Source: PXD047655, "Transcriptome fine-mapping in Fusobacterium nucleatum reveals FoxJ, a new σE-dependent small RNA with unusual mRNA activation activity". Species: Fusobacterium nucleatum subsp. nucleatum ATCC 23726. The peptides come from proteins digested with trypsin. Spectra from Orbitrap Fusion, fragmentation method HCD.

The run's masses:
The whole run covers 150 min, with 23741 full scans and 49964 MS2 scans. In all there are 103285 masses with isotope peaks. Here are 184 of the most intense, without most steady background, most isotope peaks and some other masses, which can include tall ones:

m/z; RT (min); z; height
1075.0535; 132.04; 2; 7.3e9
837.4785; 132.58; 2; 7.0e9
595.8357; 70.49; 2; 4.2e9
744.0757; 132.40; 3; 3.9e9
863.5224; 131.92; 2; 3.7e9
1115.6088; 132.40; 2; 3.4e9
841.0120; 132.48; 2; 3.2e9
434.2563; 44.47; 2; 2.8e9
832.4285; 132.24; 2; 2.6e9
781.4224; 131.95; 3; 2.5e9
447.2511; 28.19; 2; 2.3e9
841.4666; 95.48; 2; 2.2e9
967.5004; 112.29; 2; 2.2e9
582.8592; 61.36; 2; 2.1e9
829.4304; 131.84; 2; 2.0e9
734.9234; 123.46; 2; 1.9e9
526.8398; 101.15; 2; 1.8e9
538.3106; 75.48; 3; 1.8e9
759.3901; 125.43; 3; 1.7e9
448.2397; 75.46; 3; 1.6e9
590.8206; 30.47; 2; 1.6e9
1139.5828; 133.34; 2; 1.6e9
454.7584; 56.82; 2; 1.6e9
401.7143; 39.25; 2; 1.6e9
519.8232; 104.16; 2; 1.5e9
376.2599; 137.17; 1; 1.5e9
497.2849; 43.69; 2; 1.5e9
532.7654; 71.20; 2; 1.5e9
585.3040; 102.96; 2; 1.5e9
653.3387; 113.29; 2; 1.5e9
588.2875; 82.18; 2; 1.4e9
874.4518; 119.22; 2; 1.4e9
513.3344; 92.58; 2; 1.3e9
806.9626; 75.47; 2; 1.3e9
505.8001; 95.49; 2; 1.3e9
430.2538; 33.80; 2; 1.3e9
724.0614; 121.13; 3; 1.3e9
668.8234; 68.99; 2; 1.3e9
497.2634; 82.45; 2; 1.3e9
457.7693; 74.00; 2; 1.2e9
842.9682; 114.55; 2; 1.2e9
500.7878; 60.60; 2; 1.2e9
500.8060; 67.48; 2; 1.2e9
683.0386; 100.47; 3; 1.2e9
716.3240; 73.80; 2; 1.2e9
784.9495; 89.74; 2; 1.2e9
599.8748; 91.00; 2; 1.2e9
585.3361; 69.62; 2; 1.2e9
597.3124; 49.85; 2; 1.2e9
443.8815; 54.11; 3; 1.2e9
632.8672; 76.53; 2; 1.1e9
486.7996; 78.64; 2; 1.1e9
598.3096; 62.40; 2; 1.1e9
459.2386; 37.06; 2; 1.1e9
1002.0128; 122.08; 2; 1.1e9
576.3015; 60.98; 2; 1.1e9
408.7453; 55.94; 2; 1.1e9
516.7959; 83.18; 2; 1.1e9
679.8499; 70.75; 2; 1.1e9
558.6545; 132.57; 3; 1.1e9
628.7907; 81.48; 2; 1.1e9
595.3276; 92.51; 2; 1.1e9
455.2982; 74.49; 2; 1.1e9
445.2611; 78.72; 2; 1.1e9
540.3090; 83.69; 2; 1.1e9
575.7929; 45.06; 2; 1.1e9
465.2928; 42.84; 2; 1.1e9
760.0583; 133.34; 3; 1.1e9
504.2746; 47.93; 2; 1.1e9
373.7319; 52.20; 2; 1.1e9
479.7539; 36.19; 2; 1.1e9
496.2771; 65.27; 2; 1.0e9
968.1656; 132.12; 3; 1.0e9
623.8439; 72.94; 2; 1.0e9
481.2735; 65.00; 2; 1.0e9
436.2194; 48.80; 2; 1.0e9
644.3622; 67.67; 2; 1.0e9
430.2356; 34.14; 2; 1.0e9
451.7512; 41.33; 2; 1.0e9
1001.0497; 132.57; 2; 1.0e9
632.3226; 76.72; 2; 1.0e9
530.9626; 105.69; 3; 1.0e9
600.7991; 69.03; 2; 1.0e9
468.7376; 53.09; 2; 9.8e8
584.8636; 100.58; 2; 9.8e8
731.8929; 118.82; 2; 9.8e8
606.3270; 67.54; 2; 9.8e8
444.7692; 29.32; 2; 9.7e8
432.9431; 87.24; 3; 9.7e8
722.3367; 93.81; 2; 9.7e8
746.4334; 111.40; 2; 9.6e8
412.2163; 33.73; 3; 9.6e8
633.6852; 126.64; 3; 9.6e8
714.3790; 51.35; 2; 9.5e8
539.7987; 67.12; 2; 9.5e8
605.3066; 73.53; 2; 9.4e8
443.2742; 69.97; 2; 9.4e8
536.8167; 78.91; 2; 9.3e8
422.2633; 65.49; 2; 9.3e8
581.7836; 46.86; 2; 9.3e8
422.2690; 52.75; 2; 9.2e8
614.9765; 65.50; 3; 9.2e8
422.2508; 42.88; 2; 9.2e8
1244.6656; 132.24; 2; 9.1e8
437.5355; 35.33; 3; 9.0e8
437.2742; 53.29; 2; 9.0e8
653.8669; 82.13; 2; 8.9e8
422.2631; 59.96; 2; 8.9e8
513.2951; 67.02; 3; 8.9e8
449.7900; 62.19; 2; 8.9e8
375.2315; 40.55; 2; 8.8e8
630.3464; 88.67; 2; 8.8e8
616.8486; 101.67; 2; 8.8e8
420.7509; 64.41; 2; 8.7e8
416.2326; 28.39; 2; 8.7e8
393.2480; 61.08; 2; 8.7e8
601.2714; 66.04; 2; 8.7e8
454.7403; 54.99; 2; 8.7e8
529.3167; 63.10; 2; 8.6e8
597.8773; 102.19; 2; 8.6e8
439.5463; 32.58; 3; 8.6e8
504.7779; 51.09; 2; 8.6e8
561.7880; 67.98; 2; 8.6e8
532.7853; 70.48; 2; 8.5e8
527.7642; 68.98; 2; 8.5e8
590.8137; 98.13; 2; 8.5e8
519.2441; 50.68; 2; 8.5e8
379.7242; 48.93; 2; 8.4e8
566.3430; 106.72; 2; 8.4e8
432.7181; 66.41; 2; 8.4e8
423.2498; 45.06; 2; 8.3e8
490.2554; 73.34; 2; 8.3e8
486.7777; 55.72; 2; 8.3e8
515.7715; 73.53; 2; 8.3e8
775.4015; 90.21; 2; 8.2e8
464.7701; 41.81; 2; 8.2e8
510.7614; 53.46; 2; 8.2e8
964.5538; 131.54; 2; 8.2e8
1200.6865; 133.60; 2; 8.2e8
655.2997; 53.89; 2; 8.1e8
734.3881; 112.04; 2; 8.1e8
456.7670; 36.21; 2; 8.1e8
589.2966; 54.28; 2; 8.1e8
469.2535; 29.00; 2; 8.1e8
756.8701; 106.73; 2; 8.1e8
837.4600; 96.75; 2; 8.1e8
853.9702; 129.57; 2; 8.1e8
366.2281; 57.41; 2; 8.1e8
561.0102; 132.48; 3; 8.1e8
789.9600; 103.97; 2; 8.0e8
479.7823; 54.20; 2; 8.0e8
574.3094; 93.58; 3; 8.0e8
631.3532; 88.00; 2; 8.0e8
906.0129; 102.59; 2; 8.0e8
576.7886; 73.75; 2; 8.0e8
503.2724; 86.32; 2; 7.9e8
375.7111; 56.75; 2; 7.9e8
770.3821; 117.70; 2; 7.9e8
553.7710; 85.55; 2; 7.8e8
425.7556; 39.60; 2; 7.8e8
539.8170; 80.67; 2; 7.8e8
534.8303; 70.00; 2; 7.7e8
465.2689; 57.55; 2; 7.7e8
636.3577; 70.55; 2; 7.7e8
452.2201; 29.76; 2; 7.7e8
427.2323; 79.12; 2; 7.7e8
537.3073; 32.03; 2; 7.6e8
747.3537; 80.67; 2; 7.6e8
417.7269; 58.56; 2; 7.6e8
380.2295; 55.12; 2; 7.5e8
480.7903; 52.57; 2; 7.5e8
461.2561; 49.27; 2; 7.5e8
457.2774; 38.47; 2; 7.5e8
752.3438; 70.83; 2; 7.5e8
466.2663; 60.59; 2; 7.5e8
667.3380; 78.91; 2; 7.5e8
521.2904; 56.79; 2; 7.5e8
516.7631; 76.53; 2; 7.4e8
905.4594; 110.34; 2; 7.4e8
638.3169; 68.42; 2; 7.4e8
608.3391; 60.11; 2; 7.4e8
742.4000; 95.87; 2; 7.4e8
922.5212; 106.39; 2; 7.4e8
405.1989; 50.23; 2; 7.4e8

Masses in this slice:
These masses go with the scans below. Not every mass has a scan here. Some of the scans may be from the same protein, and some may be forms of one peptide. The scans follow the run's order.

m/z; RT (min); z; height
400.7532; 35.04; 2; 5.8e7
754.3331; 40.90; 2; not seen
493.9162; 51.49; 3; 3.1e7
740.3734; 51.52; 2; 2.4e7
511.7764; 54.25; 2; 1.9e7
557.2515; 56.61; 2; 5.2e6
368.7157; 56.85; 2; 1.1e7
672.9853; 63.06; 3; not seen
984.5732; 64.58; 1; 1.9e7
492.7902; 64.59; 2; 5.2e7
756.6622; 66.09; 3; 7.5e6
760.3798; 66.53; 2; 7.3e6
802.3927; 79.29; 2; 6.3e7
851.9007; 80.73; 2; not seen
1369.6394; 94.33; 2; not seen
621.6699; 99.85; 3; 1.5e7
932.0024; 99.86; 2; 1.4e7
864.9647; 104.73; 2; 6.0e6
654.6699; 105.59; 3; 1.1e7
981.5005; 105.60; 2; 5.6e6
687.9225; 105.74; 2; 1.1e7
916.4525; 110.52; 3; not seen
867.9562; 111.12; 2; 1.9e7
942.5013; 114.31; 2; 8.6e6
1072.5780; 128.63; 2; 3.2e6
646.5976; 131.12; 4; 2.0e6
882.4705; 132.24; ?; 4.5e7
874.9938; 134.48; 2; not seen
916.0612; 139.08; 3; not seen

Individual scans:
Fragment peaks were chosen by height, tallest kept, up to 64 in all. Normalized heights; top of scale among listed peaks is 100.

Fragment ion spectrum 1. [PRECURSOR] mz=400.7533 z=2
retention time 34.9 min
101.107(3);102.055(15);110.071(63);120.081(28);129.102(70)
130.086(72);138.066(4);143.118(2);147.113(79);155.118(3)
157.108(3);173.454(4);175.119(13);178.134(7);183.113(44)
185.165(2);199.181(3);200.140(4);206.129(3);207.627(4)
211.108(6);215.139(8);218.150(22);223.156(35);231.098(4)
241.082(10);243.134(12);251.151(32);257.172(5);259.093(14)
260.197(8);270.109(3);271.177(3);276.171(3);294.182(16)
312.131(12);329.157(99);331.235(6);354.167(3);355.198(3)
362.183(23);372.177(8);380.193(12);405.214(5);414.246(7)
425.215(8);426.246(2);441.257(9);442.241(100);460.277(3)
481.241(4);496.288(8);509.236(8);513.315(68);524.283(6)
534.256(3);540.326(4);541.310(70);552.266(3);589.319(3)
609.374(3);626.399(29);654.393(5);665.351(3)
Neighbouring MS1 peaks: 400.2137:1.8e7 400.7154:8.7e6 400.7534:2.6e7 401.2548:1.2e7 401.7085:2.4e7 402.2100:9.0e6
Fragment ions:
* 147.11 = y1
* 260.20 = y2
* 329.16 = b3
* 442.24 = b4
* 541.31 = b5
* 654.39 = b6
* 129.10 = y1-H2O
* 130.09 = y1-NH3
* 312.13 = b3-NH3
* 425.22 = b4-NH3
* 524.28 = b5-NH3
* 414.25 = a4
* 513.32 = a5
* 626.40 = a6
* 101.11 = Imm-K
Rank 1: RGDIVIK
Estimated confidence: probable, 85%

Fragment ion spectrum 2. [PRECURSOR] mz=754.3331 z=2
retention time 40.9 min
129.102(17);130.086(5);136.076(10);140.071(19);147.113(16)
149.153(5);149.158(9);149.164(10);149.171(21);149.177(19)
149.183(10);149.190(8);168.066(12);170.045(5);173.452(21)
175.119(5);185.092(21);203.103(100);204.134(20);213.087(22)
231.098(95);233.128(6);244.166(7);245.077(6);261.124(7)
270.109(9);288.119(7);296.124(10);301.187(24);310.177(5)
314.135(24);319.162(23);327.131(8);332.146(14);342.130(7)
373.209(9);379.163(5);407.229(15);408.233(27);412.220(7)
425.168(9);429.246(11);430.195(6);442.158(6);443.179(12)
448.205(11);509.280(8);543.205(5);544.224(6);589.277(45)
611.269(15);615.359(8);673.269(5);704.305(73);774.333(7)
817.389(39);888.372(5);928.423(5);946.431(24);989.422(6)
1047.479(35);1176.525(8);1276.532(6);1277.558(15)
Fragment ions:
* 147.11 = y1
* 244.17 = y2
* 301.19 = y3
* 429.25 = y4
* 589.28 = y5
* 704.31 = y6
* 817.39 = y7
* 946.43 = y8
* 1047.48 = y9
* 1176.53 = y10
* 1277.56 = y11
* 231.10 = b2
* 332.15 = b3
* 129.10 = y1-H2O
* 130.09 = y1-NH3
* 412.22 = y4-NH3
* 928.42 = y8-H2O
* 213.09 = b2-H2O
* 314.14 = b3-H2O
* 443.18 = b4-H2O
* 544.22 = b5-H2O
* 673.27 = b6-H2O
* 203.10 = a2
Rank 1: TETETEIN[Deamidated]C[Carbamidomethyl]QGPK
Estimated confidence: secure, 99%

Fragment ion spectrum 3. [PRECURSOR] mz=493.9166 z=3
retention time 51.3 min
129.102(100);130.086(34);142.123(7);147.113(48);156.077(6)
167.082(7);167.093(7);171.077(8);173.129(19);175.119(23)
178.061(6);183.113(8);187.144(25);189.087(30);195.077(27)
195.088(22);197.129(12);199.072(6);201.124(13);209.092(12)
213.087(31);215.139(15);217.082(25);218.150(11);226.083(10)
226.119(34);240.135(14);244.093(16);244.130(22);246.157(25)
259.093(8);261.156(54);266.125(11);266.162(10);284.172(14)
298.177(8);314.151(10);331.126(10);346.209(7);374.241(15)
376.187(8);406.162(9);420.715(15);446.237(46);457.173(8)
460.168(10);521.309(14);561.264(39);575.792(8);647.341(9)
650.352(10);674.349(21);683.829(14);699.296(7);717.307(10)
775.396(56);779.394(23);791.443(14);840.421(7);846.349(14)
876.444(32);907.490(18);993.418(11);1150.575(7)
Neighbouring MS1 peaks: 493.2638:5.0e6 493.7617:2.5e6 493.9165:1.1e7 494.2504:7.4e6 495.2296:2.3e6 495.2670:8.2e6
Fragment ions:
* 147.11 = y1
* 261.16 = y2
* 374.24 = y3
* 521.31 = y4
* 650.35 = y5
* 779.39 = y6
* 907.49 = y7
* 1150.58 = y9
* 575.79 = y9++
* 683.83 = y11++
* 201.12 = b2
* 129.10 = y1-H2O
* 130.09 = y1-NH3
* 244.13 = y2-NH3
* 183.11 = b2-H2O
* 173.13 = a2
* 331.13 = internal-SEN
* 406.16 = internal-EEF
* 460.17 = internal-SENE
Rank 1: ISENEKEEFLNK
Estimated confidence: secure, 99%

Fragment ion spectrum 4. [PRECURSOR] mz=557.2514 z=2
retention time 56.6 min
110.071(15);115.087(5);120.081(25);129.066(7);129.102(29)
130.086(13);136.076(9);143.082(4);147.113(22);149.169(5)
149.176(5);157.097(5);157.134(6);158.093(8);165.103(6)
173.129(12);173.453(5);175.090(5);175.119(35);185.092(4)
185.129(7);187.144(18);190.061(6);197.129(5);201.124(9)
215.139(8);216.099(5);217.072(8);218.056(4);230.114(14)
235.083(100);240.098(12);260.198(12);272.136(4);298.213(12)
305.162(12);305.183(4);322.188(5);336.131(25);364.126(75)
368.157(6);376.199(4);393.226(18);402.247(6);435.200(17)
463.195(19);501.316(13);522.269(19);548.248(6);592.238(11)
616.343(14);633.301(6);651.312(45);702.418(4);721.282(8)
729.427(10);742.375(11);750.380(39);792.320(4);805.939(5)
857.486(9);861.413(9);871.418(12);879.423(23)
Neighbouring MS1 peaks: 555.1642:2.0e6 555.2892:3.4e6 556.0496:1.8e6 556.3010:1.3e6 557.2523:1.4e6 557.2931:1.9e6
Fragment ions:
* 175.12 = y1
* 322.19 = y2
* 393.23 = y3
* 522.27 = y4
* 651.31 = y5
* 750.38 = y6
* 879.42 = y7
* 235.08 = b2
* 364.13 = b3
* 463.20 = b4
* 592.24 = b5
* 721.28 = b6
* 792.32 = b7
* 158.09 = y1-NH3
* 305.16 = y2-NH3
* 376.20 = y3-NH3
* 633.30 = y5-H2O
* 861.41 = y7-H2O
* 217.07 = b2-H2O
* 218.06 = b2-NH3
* 336.13 = a3
* 435.20 = a4
* 548.25 = prec-H2O++
* 110.07 = Imm-H
* 120.08 = Imm-F
Rank 1: HN[Ammonia-loss]EVEEAFR
Estimated confidence: favoured, 75%

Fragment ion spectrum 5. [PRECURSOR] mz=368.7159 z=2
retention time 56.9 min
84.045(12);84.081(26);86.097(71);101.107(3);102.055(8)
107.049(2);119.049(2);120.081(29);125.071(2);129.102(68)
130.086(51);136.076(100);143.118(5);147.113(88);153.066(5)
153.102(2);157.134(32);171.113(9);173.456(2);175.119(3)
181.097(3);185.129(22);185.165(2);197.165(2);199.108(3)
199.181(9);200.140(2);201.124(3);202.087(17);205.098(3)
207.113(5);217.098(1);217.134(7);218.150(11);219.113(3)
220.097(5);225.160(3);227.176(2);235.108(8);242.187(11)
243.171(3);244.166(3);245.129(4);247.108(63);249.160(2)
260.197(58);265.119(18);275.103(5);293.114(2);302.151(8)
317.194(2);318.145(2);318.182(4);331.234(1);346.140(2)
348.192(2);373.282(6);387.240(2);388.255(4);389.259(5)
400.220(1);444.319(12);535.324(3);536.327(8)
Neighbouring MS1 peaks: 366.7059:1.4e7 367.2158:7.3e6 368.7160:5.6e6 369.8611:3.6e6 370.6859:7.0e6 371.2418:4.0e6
Fragment ions: -
Rank 1: unknown

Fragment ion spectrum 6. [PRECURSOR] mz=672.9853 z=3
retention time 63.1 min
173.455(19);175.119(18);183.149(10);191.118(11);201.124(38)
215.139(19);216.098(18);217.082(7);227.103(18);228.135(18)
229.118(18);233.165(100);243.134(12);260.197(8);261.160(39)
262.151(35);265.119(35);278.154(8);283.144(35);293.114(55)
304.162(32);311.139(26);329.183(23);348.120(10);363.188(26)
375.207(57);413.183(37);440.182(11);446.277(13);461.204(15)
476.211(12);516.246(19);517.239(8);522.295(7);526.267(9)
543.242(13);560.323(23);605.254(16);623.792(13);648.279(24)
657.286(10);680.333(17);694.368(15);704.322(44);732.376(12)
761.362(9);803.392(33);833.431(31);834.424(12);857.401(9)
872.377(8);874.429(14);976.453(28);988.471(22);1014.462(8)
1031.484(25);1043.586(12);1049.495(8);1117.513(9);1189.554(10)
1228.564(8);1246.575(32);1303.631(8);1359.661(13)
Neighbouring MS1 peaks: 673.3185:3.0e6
Fragment ions: -
Rank 1: not identified

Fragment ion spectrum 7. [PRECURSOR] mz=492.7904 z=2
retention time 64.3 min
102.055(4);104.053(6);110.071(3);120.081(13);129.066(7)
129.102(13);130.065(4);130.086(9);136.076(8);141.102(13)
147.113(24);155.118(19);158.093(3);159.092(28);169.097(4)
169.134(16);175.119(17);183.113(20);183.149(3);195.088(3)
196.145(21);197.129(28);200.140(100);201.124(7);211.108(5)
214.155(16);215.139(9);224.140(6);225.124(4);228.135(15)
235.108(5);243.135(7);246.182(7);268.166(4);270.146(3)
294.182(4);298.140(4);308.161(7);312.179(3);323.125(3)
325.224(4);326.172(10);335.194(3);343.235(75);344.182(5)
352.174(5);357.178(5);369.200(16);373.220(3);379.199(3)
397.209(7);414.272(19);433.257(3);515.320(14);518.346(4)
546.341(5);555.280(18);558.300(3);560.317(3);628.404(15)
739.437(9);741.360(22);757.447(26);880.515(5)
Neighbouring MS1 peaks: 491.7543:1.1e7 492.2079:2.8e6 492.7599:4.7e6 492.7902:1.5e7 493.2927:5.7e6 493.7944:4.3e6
Fragment ions:
* 147.11 = y1
* 246.18 = y2
* 343.24 = y3
* 414.27 = y4
* 515.32 = y5
* 628.40 = y6
* 757.45 = y7
* 228.14 = b2
* 357.18 = b3
* 129.10 = y1-H2O
* 130.09 = y1-NH3
* 325.22 = y3-H2O
* 739.44 = y7-H2O
* 211.11 = b2-NH3
* 200.14 = a2
* 141.10 = internal-AP-CO
* 169.10 = internal-AP
* 169.13 = internal-PV-CO
* 197.13 = internal-PV
* 215.14 = internal-LT
* 225.12 = internal-IE-H2O
* 243.14 = internal-IE
* 268.17 = internal-APV
* 270.15 = internal-TAP
* 326.17 = internal-ELT-H2O
* 344.18 = internal-ELT
* 102.06 = Imm-E
Rank 1: NIELTAPVK
Estimated confidence: secure, 99%

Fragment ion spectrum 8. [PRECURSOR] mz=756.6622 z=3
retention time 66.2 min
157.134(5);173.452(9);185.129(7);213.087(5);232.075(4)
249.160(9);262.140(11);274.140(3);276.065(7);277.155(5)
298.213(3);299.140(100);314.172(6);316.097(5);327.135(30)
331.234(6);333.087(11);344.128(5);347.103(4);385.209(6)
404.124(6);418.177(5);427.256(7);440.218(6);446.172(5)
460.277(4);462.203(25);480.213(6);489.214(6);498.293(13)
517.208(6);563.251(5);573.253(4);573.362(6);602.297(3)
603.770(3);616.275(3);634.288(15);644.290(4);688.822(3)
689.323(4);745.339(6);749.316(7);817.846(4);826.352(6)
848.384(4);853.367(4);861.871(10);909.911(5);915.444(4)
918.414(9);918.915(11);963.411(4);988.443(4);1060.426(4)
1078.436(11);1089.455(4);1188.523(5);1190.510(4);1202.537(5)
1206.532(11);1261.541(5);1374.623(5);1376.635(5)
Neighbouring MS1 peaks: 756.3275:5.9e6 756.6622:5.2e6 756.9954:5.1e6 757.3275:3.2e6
Fragment ions:
* 1261.54 = y10
* 861.87 = y13++
* 853.37 = y13-NH3++
* 988.44 = b8-H2O
Rank 1: SPWSSWQFGANYMYSNWR at M+1
Estimated confidence: uncertain, 50%

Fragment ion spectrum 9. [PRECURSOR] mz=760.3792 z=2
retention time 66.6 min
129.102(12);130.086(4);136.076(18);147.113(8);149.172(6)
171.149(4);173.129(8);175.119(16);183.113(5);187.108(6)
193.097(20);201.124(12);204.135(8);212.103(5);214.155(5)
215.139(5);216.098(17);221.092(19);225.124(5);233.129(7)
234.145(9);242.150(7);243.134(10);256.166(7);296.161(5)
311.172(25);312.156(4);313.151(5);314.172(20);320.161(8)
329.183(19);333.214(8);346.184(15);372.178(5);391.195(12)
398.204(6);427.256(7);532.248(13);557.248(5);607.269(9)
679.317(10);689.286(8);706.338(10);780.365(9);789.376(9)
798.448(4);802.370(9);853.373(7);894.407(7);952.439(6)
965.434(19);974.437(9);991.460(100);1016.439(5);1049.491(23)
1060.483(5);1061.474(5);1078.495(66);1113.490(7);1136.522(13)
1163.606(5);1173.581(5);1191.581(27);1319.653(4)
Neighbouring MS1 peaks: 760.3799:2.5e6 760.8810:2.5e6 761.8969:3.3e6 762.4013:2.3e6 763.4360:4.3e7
Fragment ions:
* 175.12 = y1
* 346.18 = y3
* 532.25 = y5
* 679.32 = y6
* 780.37 = y7
* 894.41 = y8
* 991.46 = y9
* 1078.50 = y10
* 1191.58 = y11
* 201.12 = b2
* 329.18 = b3
* 974.44 = y9-NH3
* 1060.48 = y10-H2O
* 1061.47 = y10-NH3
* 183.11 = b2-H2O
* 311.17 = b3-H2O
* 312.16 = b3-NH3
* 173.13 = a2
* 212.10 = internal-PN
* 214.16 = internal-QL-CO
* 216.10 = internal-SQ
* 242.15 = internal-QL
* 313.15 = internal-PNT
Rank 1: LSQLSPNTFGEGNR
Estimated confidence: secure, 99%
Looks chimeric with: GYVSPYM[Oxidation]VTDSER [z=2] - b2 221.09, b3 320.16, y3 391.20, y5 607.27, y6 706.34, y7 853.37, y8 1016.44, y9 1113.49

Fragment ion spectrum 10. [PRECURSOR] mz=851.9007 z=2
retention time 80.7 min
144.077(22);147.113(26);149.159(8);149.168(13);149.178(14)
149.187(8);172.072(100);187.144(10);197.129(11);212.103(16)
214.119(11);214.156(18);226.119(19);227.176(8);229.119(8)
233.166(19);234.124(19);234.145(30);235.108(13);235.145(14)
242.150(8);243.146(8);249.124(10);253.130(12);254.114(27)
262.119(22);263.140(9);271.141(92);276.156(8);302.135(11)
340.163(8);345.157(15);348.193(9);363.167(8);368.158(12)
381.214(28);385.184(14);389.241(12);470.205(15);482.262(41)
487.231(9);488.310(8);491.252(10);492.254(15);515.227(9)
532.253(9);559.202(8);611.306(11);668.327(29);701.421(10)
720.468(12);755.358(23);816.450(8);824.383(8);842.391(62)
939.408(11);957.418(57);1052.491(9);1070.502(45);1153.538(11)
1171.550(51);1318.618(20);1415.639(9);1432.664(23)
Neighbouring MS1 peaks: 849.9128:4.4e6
Fragment ions:
* 147.11 = y1
* 234.15 = y2
* 381.21 = y3
* 482.26 = y4
* 611.31 = y5
* 668.33 = y6
* 755.36 = y7
* 842.39 = y8
* 957.42 = y9
* 1070.50 = y10
* 1171.55 = y11
* 1318.62 = y12
* 1432.66 = y13
* 172.07 = b2
* 271.14 = b3
* 385.18 = b4
* 532.25 = b5
* 824.38 = y8-H2O
* 939.41 = y9-H2O
* 470.21 = y9-H2O++
* 1052.49 = y10-H2O
* 1153.54 = y11-H2O
* 1415.64 = y13-NH3
* 253.13 = b3-H2O
* 254.11 = b3-NH3
* 368.16 = b4-NH3
* 515.23 = b5-NH3
* 144.08 = a2
* 243.15 = a3
* 214.12 = internal-VN
* 229.12 = internal-LD
* 234.12 = internal-NF-CO
* 235.11 = internal-FS
* 249.12 = internal-FT
* 262.12 = internal-NF
* 345.16 = internal-NFT-H2O
* 363.17 = internal-NFT
Rank 1: NGVNFTLDSSGETFSK
Estimated confidence: secure, 99%

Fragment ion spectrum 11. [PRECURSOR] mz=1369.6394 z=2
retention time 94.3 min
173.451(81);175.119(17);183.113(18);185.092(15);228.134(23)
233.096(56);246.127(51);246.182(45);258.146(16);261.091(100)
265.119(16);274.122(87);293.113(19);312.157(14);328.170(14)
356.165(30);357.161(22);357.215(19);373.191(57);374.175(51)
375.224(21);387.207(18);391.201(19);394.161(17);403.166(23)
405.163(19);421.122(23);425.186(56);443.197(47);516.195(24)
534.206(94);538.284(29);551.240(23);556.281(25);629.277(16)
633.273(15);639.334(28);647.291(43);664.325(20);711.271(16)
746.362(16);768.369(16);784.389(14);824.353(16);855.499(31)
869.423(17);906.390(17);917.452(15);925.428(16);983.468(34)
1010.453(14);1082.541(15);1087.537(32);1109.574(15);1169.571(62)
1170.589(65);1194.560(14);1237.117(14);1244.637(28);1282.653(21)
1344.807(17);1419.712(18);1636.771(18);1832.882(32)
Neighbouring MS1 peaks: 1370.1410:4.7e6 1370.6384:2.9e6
Fragment ions:
* 246.18 = y2
* 375.22 = y3
* 538.28 = y4
* 639.33 = y5
* 869.42 = y7
* 983.47 = y8
* 1082.54 = y9
* 1169.57 = y10
* 1282.65 = y11
* 1419.71 = y12
* 1636.77 = y14
* 1832.88 = y16
* 261.09 = b2
* 374.18 = b3
* 534.21 = b4
* 647.29 = b5
* 746.36 = b6
* 906.39 = b7
* 357.22 = y3-H2O
* 356.17 = b3-H2O
* 516.20 = b4-H2O
* 629.28 = b5-H2O
* 233.10 = a2
* 246.13 = internal-IC[Carbamidomethyl]-CO
* 265.12 = internal-TY
* 274.12 = internal-IC[Carbamidomethyl]
* 293.11 = internal-YE
* 357.16 = internal-VC[Carbamidomethyl]P
* 373.19 = internal-C[Carbamidomethyl]IV
* 387.21 = internal-IC[Carbamidomethyl]I
* 394.16 = internal-ETY
* 405.16 = internal-MIC[Carbamidomethyl]
* 551.24 = internal-PVGC[Carbamidomethyl]H
* 664.33 = internal-PVGC[Carbamidomethyl]HI
Rank 1: EMIC[Carbamidomethyl]IVC[Carbamidomethyl]PVGC[Carbamidomethyl]HISVNTETYEVK
Estimated confidence: secure, 99%

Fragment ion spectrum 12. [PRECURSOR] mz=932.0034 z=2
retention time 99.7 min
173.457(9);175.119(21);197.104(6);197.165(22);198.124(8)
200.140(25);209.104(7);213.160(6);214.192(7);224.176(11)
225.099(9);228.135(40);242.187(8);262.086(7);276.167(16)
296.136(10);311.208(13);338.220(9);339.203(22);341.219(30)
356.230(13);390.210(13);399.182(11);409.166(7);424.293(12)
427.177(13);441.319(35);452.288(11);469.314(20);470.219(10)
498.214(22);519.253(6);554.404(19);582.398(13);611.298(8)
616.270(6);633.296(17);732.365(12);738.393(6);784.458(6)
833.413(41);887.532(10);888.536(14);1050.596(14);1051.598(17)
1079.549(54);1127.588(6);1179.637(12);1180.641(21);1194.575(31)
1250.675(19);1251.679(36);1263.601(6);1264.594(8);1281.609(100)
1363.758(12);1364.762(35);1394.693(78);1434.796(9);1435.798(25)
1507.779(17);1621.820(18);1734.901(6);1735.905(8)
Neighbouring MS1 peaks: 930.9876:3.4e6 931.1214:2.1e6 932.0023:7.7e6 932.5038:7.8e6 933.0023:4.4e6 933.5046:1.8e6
Fragment ions:
* 175.12 = y1
* 276.17 = y2
* 390.21 = y3
* 519.25 = y4
* 633.30 = y5
* 732.37 = y6
* 833.41 = y7
* 1079.55 = y9
* 1194.58 = y10
* 1281.61 = y11
* 1394.69 = y12
* 1507.78 = y13
* 1621.82 = y14
* 1734.90 = y15
* 242.19 = b2
* 356.23 = b3
* 469.31 = b4
* 582.40 = b5
* 784.46 = b7
* 616.27 = y5-NH3
* 1263.60 = y11-H2O
* 224.18 = b2-H2O
* 338.22 = b3-H2O
* 339.20 = b3-NH3
* 452.29 = b4-NH3
* 214.19 = a2
* 441.32 = a4
* 554.40 = a5
* 200.14 = internal-LN-CO
* 228.14 = internal-LN
* 341.22 = internal-LNI
* 1264.59 = y11-H2O isotope
* 1735.91 = y15 isotope
Rank 1: KLNILSDFVTVNENTR
Estimated confidence: secure, 99%
Looks chimeric with: AMSHALAEYGATLVLASR [z=2] - b4 427.18, b5 498.21, b6 611.30, y9 887.53, y10 1050.60, y11 1179.64, y12 1250.68, y13 1363.76, y14 1434.80

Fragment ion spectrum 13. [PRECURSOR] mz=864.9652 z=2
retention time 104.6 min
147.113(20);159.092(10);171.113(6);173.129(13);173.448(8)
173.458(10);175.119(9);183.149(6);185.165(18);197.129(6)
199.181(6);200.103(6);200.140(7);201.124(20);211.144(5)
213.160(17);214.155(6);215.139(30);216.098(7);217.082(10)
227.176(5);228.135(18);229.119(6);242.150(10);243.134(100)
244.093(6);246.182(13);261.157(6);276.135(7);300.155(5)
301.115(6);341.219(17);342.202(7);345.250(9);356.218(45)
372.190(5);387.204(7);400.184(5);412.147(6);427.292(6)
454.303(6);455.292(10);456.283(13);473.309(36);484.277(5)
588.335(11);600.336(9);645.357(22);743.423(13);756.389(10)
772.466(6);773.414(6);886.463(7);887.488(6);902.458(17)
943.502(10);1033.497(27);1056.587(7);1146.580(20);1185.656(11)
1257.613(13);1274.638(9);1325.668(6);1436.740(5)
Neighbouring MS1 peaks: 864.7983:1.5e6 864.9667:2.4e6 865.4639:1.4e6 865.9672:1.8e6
Fragment ions:
* 147.11 = y1
* 246.18 = y2
* 345.25 = y3
* 473.31 = y4
* 588.34 = y5
* 645.36 = y6
* 773.41 = y7
* 902.46 = y8
* 1033.50 = y9
* 1146.58 = y10
* 1274.64 = y11
* 243.13 = b2
* 356.22 = b3
* 456.28 = y4-NH3
* 756.39 = y7-NH3
* 1257.61 = y11-NH3
* 215.14 = a2
* 185.17 = internal-LV-CO
* 200.14 = internal-VQ-CO
* 213.16 = internal-LV
* 214.16 = internal-QL-CO
* 216.10 = internal-DQ-CO
* 228.14 = internal-VQ
* 242.15 = internal-QL
* 244.09 = internal-DQ
* 301.12 = internal-QGD
* 341.22 = internal-LVQ
* 342.20 = internal-ELV
* 400.18 = internal-GDQV
* 454.30 = internal-LVQL
Rank 1: LELVQLMEQGDQVVK
Estimated confidence: secure, 99%

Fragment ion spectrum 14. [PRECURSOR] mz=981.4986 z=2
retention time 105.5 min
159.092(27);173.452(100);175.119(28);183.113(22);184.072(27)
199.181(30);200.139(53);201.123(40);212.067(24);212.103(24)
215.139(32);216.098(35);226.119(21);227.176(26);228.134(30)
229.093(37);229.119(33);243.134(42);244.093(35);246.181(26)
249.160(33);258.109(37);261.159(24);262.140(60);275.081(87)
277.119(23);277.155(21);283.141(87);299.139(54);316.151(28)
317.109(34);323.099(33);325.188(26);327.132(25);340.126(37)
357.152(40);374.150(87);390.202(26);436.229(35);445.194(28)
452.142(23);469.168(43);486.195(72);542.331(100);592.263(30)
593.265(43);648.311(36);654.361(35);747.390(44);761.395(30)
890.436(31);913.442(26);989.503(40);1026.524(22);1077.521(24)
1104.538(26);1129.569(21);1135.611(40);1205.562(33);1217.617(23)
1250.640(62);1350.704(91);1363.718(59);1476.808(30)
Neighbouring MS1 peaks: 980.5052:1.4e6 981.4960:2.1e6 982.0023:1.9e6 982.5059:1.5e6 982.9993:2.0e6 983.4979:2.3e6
Fragment ions:
* 262.14 = y2
* 1135.61 = y9
* 1250.64 = y10
* 1363.72 = y11
* 1476.81 = y12
* 229.09 = b2
* 357.15 = b3
* 486.20 = b4
* 212.07 = b2-NH3
* 340.13 = b3-NH3
* 469.17 = b4-NH3
Rank 1: NNQEIIDYVRENLVDK
Estimated confidence: probable, 90%

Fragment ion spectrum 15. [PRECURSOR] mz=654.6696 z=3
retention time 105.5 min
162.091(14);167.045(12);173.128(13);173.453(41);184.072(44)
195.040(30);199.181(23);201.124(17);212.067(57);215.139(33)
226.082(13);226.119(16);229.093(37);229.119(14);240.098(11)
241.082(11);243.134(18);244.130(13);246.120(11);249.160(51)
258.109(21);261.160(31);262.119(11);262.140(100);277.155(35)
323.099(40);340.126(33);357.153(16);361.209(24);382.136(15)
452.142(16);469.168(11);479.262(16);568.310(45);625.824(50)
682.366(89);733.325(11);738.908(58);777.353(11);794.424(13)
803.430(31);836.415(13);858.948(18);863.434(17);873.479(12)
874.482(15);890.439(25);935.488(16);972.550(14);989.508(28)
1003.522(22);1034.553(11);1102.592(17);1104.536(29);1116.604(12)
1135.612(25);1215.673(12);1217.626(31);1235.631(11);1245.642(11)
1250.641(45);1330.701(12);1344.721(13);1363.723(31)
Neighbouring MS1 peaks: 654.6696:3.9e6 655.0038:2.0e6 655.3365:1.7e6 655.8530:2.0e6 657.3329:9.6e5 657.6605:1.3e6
The same neutral mass as scan 14, in a different charge state and at about the same time. Shared peaks include scan 14's b2, b3, y2, y9, y10 and y11.
Fragment ions:
* 262.14 = y2
* 361.21 = y3
* 873.48 = y7
* 972.55 = y8
* 1135.61 = y9
* 568.31 = y9++
* 1250.64 = y10
* 625.82 = y10++
* 1363.72 = y11
* 682.37 = y11++
* 738.91 = y12++
* 803.43 = y13++
* 229.09 = b2
* 357.15 = b3
* 244.13 = y2-H2O
* 794.42 = y13-H2O++
* 858.95 = y14-NH3++
* 212.07 = b2-NH3
* 340.13 = b3-NH3
* 469.17 = b4-NH3
* 201.12 = internal-ID-CO
* 215.14 = internal-EI-CO
* 229.12 = internal-ID
* 240.10 = internal-QE-H2O
* 243.13 = internal-EI
* 258.11 = internal-QE
Rank 1: NNQEIIDYVRENLVDK
Estimated confidence: secure, 99%

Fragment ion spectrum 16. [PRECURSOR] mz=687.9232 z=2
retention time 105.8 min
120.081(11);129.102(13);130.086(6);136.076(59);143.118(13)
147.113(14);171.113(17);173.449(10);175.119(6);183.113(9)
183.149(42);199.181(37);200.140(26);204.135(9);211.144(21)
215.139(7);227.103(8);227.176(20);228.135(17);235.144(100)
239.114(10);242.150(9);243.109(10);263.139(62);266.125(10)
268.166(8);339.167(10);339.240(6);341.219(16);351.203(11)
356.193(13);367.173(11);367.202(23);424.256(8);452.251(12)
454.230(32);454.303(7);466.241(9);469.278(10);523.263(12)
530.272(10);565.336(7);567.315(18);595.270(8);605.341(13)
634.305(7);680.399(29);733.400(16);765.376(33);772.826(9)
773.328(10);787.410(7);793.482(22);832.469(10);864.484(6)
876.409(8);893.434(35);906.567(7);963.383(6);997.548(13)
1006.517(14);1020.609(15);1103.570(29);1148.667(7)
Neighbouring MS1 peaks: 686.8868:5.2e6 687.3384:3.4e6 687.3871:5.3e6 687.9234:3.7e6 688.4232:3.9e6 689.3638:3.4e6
Fragment ions:
* 147.11 = y1
* 367.20 = y3
* 454.23 = y4
* 567.32 = y5
* 680.40 = y6
* 793.48 = y7
* 906.57 = y8
* 1020.61 = y9
* 1148.67 = y10
* 227.18 = b2
* 469.28 = b4
* 129.10 = y1-H2O
* 130.09 = y1-NH3
* 452.25 = b4-NH3
* 565.34 = b5-NH3
* 199.18 = a2
* 341.22 = internal-NLI
* 356.19 = internal-LQN
* 454.30 = internal-NLIL
* 136.08 = Imm-Y
Rank 1: ILQNLILISGYK
Estimated confidence: secure, 99%

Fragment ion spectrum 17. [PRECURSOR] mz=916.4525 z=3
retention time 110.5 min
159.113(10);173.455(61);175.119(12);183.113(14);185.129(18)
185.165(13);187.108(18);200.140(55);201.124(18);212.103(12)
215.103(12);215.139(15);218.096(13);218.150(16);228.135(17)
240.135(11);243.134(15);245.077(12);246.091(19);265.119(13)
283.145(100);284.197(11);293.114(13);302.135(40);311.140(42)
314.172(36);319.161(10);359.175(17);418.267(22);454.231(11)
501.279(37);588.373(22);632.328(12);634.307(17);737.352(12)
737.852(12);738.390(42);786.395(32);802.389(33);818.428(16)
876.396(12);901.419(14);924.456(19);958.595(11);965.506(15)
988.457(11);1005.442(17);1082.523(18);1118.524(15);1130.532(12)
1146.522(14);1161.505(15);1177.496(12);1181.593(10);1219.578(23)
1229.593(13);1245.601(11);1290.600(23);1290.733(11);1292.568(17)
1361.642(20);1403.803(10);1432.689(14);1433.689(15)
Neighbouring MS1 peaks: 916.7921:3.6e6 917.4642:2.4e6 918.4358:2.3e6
Fragment ions:
* 218.15 = y2
* 418.27 = y4
* 588.37 = y6
* 958.60 = y10
* 1403.80 = y14
* 965.51 = y18++
* 311.14 = b2
* 200.14 = y2-H2O
* 201.12 = y2-NH3
* 283.15 = a2
* 284.20 = internal-LLG
Rank 1: YFYENTPEYHITC[Carbamidomethyl]AGSLLGISLAK
Estimated confidence: probable, 90%

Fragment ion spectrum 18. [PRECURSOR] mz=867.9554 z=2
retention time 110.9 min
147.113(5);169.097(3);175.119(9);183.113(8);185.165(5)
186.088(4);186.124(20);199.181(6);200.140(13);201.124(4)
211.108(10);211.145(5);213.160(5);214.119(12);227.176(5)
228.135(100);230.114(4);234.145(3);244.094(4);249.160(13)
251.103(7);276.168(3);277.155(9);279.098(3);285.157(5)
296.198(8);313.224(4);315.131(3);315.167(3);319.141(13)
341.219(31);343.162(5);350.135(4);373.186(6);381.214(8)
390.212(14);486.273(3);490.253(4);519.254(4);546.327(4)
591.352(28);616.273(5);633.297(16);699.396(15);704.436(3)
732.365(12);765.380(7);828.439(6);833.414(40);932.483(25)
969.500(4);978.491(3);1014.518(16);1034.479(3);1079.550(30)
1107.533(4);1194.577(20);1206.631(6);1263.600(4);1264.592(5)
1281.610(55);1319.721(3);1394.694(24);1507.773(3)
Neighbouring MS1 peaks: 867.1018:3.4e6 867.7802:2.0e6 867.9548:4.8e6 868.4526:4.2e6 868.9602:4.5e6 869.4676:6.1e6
Against scan 12, the neutral mass is about 128.10 Da lighter. The peaks in common include that scan's y5, y6, y7, y9, y10, y11, y12 and y13. Moved by the same mass: scan 12's b3 to 228.14 (b2 here), b4 to 341.22 (b3 here).
Fragment ions:
* 175.12 = y1
* 276.17 = y2
* 390.21 = y3
* 519.25 = y4
* 633.30 = y5
* 732.37 = y6
* 833.41 = y7
* 932.48 = y8
* 1079.55 = y9
* 1194.58 = y10
* 1281.61 = y11
* 1394.69 = y12
* 1507.77 = y13
* 228.14 = b2
* 341.22 = b3
* 373.19 = y3-NH3
* 616.27 = y5-NH3
* 1263.60 = y11-H2O
* 1264.59 = y11-NH3
* 211.11 = b2-NH3
* 200.14 = a2
* 313.22 = a3
* 183.11 = internal-LS-H2O
* 186.12 = internal-VN-CO
* 199.18 = internal-IL-CO
* 201.12 = internal-LS
* 214.12 = internal-VN
* 227.18 = internal-IL
* 244.09 = internal-NE
* 315.17 = internal-TVN
* 343.16 = internal-VNE
* 350.14 = internal-SDF
Rank 1: LNILSDFVTVNENTR
Estimated confidence: secure, 99%

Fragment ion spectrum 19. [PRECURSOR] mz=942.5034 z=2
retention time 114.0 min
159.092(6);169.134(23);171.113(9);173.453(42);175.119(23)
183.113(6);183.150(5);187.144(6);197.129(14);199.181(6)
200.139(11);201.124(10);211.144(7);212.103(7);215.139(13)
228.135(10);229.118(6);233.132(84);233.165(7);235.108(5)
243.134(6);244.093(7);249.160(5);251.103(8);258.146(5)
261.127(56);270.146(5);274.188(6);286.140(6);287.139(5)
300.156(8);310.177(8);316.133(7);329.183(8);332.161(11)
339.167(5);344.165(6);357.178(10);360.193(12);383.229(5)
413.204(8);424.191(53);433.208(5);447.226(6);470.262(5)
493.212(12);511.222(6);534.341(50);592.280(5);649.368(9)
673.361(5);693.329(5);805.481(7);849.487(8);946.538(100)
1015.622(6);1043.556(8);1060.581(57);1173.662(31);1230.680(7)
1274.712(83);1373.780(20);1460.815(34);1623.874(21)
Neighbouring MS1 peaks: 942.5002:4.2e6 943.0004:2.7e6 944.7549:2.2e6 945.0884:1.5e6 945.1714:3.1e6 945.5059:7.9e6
Fragment ions:
* 175.12 = y1
* 274.19 = y2
* 534.34 = y4
* 649.37 = y5
* 849.49 = y7
* 946.54 = y8
* 1060.58 = y9
* 1173.66 = y10
* 1274.71 = y11
* 1373.78 = y12
* 1460.82 = y13
* 1623.87 = y14
* 261.13 = b2
* 424.19 = b3
* 511.22 = b4
* 1043.56 = y9-NH3
* 197.13 = b2-CH4SO
* 360.19 = b3-CH4SO
* 447.23 = b4-CH4SO
* 493.21 = b4-H2O
* 592.28 = b5-H2O
* 693.33 = b6-H2O
* 233.13 = a2
* 183.11 = internal-VT-H2O
* 187.14 = internal-TL-CO
* 200.14 = internal-LN-CO
* 201.12 = internal-VT
* 212.10 = internal-NP
* 215.14 = internal-TL
* 228.14 = internal-LN
* 229.12 = internal-ID
* 251.10 = internal-YS
* 329.18 = internal-TLN
* 413.20 = internal-PSID
* 673.36 = internal-PSIDFI
Rank 1: M[Oxidation]IYSVTLNPSIDFIVR
Estimated confidence: secure, 99%

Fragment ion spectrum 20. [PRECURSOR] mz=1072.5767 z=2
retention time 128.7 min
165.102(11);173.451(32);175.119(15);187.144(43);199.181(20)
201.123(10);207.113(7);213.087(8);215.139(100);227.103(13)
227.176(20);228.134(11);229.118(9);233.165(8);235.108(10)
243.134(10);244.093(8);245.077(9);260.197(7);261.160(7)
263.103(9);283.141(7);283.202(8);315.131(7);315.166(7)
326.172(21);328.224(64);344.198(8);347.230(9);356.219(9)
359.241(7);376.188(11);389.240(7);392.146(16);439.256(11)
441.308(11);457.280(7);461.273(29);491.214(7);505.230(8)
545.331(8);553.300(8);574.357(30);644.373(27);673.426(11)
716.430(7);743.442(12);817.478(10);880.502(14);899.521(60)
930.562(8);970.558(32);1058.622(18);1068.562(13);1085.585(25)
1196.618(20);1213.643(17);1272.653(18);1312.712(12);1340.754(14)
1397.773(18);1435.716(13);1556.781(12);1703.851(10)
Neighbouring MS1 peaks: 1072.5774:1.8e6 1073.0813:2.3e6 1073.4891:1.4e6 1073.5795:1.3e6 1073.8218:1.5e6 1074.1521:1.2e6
Fragment ions:
* 260.20 = y2
* 347.23 = y3
* 461.27 = y4
* 574.36 = y5
* 673.43 = y6
* 899.52 = y8
* 970.56 = y9
* 1085.59 = y10
* 1213.64 = y11
* 1312.71 = y12
* 1556.78 = y14
* 1703.85 = y15
* 215.14 = b2
* 328.22 = b3
* 441.31 = b4
* 1068.56 = y10-NH3
* 1196.62 = y11-NH3
* 187.14 = a2
* 199.18 = internal-LI-CO
* 201.12 = internal-SL
* 227.10 = internal-PE
* 227.18 = internal-LI
* 228.13 = internal-VQ
* 229.12 = internal-EV
* 233.17 = internal-IF-CO
* 235.11 = internal-FD-CO
* 244.09 = internal-QD
* 245.08 = internal-DE
* 261.16 = internal-IF
* 263.10 = internal-FD
* 315.13 = internal-QDA
* 315.17 = internal-INS
* 326.17 = internal-PEV
* 376.19 = internal-IFD
* 392.15 = internal-FDE
* 439.26 = internal-PEVI
* 491.21 = internal-FDEV
* 505.23 = internal-IFDE
* 553.30 = internal-PEVIN
Rank 1: TLIIFDEVQDAPEVINSLK
Estimated confidence: secure, 99%

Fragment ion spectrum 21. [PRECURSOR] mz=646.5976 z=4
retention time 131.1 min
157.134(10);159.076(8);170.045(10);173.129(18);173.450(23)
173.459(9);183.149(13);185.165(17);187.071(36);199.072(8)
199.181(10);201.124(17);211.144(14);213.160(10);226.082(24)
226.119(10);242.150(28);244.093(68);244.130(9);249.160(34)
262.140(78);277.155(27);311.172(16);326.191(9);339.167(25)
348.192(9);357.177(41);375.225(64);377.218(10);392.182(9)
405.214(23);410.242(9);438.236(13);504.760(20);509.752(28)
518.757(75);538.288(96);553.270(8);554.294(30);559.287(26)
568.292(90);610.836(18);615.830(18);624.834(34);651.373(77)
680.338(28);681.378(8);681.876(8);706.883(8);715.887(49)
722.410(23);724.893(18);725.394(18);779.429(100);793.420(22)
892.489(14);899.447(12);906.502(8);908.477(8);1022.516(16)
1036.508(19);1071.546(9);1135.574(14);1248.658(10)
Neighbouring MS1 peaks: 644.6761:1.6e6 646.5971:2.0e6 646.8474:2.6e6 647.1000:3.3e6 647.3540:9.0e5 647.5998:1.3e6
Fragment ions:
* 262.14 = y2
* 375.23 = y3
* 538.29 = y4
* 651.37 = y5
* 326.19 = y5++
* 722.41 = y6
* 779.43 = y7
* 908.48 = y8
* 1022.52 = y10
* 244.09 = b2
* 357.18 = b3
* 899.45 = b8
* 1036.51 = b9
* 518.76 = b9++
* 1135.57 = b10
* 568.29 = b10++
* 1248.66 = b11
* 624.83 = b11++
* 681.38 = b12++
* 724.89 = b13++
* 244.13 = y2-H2O
* 226.08 = b2-H2O
* 339.17 = b3-H2O
* 438.24 = b4-H2O
* 509.75 = b9-H2O++
* 559.29 = b10-H2O++
* 615.83 = b11-H2O++
* 715.89 = b13-H2O++
* 159.08 = internal-GE-CO
* 173.13 = internal-IS-CO
* 185.17 = internal-LV-CO
* 187.07 = internal-GE
* 201.12 = internal-IS
* 213.16 = internal-LV
* 242.15 = internal-GAL
* 249.16 = internal-LY-CO
* 277.16 = internal-LY
* 348.19 = internal-ALY
* 392.18 = internal-YID
* 405.21 = internal-GALY
* 681.88 = b12++ isotope
* 725.39 = b13++ isotope
Rank 1: ENLVDKAEHVIISLGGEGALYIDK
Estimated confidence: secure, 99%

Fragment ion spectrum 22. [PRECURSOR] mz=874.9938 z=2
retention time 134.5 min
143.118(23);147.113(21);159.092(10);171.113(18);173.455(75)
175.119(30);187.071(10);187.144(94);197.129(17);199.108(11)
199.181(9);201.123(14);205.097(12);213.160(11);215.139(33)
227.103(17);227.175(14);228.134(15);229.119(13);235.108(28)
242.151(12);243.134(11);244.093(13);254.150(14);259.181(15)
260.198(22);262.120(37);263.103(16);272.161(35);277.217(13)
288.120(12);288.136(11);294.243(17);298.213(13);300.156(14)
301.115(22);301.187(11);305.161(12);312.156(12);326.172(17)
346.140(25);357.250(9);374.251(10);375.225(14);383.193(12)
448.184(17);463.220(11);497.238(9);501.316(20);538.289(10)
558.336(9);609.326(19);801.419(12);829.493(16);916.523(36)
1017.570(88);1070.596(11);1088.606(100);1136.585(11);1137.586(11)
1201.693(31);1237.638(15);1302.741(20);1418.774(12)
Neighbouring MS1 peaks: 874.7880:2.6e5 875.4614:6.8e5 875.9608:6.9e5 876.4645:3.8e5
Fragment ions: -
Rank 1: no reliable match
Seems to contain ions of: FGGADTLATSNTIAAAIR [z=2] - y1 175.12, b2 205.10, b3 262.12, b5 448.18, y5 501.32, y8 829.49, y9 916.52, y10 1017.57, y11 1088.61, y12 1201.69, y13 1302.74

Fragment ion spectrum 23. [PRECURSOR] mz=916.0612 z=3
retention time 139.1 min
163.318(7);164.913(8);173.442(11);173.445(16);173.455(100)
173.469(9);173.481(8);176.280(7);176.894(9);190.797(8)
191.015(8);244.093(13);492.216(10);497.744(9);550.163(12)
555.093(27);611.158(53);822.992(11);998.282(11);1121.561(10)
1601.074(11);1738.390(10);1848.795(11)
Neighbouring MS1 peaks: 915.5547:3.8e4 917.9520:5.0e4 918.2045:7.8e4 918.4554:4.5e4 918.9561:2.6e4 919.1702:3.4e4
Fragment ions: -
Rank 1: no confident match

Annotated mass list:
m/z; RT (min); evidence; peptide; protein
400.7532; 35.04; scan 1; RGDIVIK; Molybdopterin oxidoreductase (D5RC46)
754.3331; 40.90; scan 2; TETETEIN[Deamidated]C[Carbamidomethyl]QGPK; pfkB
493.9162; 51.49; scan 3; ISENEKEEFLNK; pfkB
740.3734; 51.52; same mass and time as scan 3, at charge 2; ISENEKEEFLNK; pfkB
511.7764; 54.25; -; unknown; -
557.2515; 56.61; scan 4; HN[Ammonia-loss]EVEEAFR (uncertain); pfkB, if the peptide is right
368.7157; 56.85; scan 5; unknown; -
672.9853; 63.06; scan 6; unknown; -
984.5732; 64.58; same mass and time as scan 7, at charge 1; NIELTAPVK; Molybdopterin oxidoreductase (D5RC46)
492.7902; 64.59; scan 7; NIELTAPVK; Molybdopterin oxidoreductase (D5RC46)
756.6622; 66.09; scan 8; SPWSSWQFGANYMYSNWR at M+1 (uncertain); Autotransporter domain-containing protein (A0A2N6THV4), if the peptide is right
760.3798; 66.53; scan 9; LSQLSPNTFGEGNR; ATPase (D5RCJ9)
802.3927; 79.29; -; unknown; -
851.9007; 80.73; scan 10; NGVNFTLDSSGETFSK; pfkB
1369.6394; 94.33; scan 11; EMIC[Carbamidomethyl]IVC[Carbamidomethyl]PVGC[Carbamidomethyl]HISVNTETYEVK; Molybdopterin oxidoreductase (D5RC46)
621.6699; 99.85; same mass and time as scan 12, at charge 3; KLNILSDFVTVNENTR; pfkB
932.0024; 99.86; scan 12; KLNILSDFVTVNENTR; pfkB
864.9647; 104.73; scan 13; LELVQLMEQGDQVVK; Autotransporter domain-containing protein (A0A2N6THV4)
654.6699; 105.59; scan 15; NNQEIIDYVRENLVDK; pfkB
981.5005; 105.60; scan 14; NNQEIIDYVRENLVDK; pfkB
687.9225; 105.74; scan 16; ILQNLILISGYK; ATPase (D5RCJ9)
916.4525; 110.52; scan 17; YFYENTPEYHITC[Carbamidomethyl]AGSLLGISLAK; ATPase (D5RCJ9)
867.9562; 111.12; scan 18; LNILSDFVTVNENTR; pfkB
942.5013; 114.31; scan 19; M[Oxidation]IYSVTLNPSIDFIVR; pfkB
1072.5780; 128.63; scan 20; TLIIFDEVQDAPEVINSLK; ATPase (D5RCJ9)
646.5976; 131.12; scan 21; ENLVDKAEHVIISLGGEGALYIDK; pfkB
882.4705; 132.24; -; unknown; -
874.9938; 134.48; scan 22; unknown; -
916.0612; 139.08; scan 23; unknown; -

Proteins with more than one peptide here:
- Scans 1, 7 and 11: 3 peptides of Molybdopterin oxidoreductase (HMPREF0397_0781, D5RC46). These scans cover residues 4-26 and 84-99 of its 114 residues.
- Scans 2, 3, 10, 12, 14, 15, 18, 19 and 21: 8 peptides of 1-phosphofructokinase (pfkB, D5RB97). These scans cover residues 6-21, 78-93, 100-124, 159-174 and 200-233 of its 314 residues. Scan 4 may belong here too.
- Scans 9, 16, 17 and 20: 4 peptides of ATPase (HMPREF0397_0934, D5RCJ9). These scans cover residues 92-103, 109-151 and 339-352 of its 470 residues.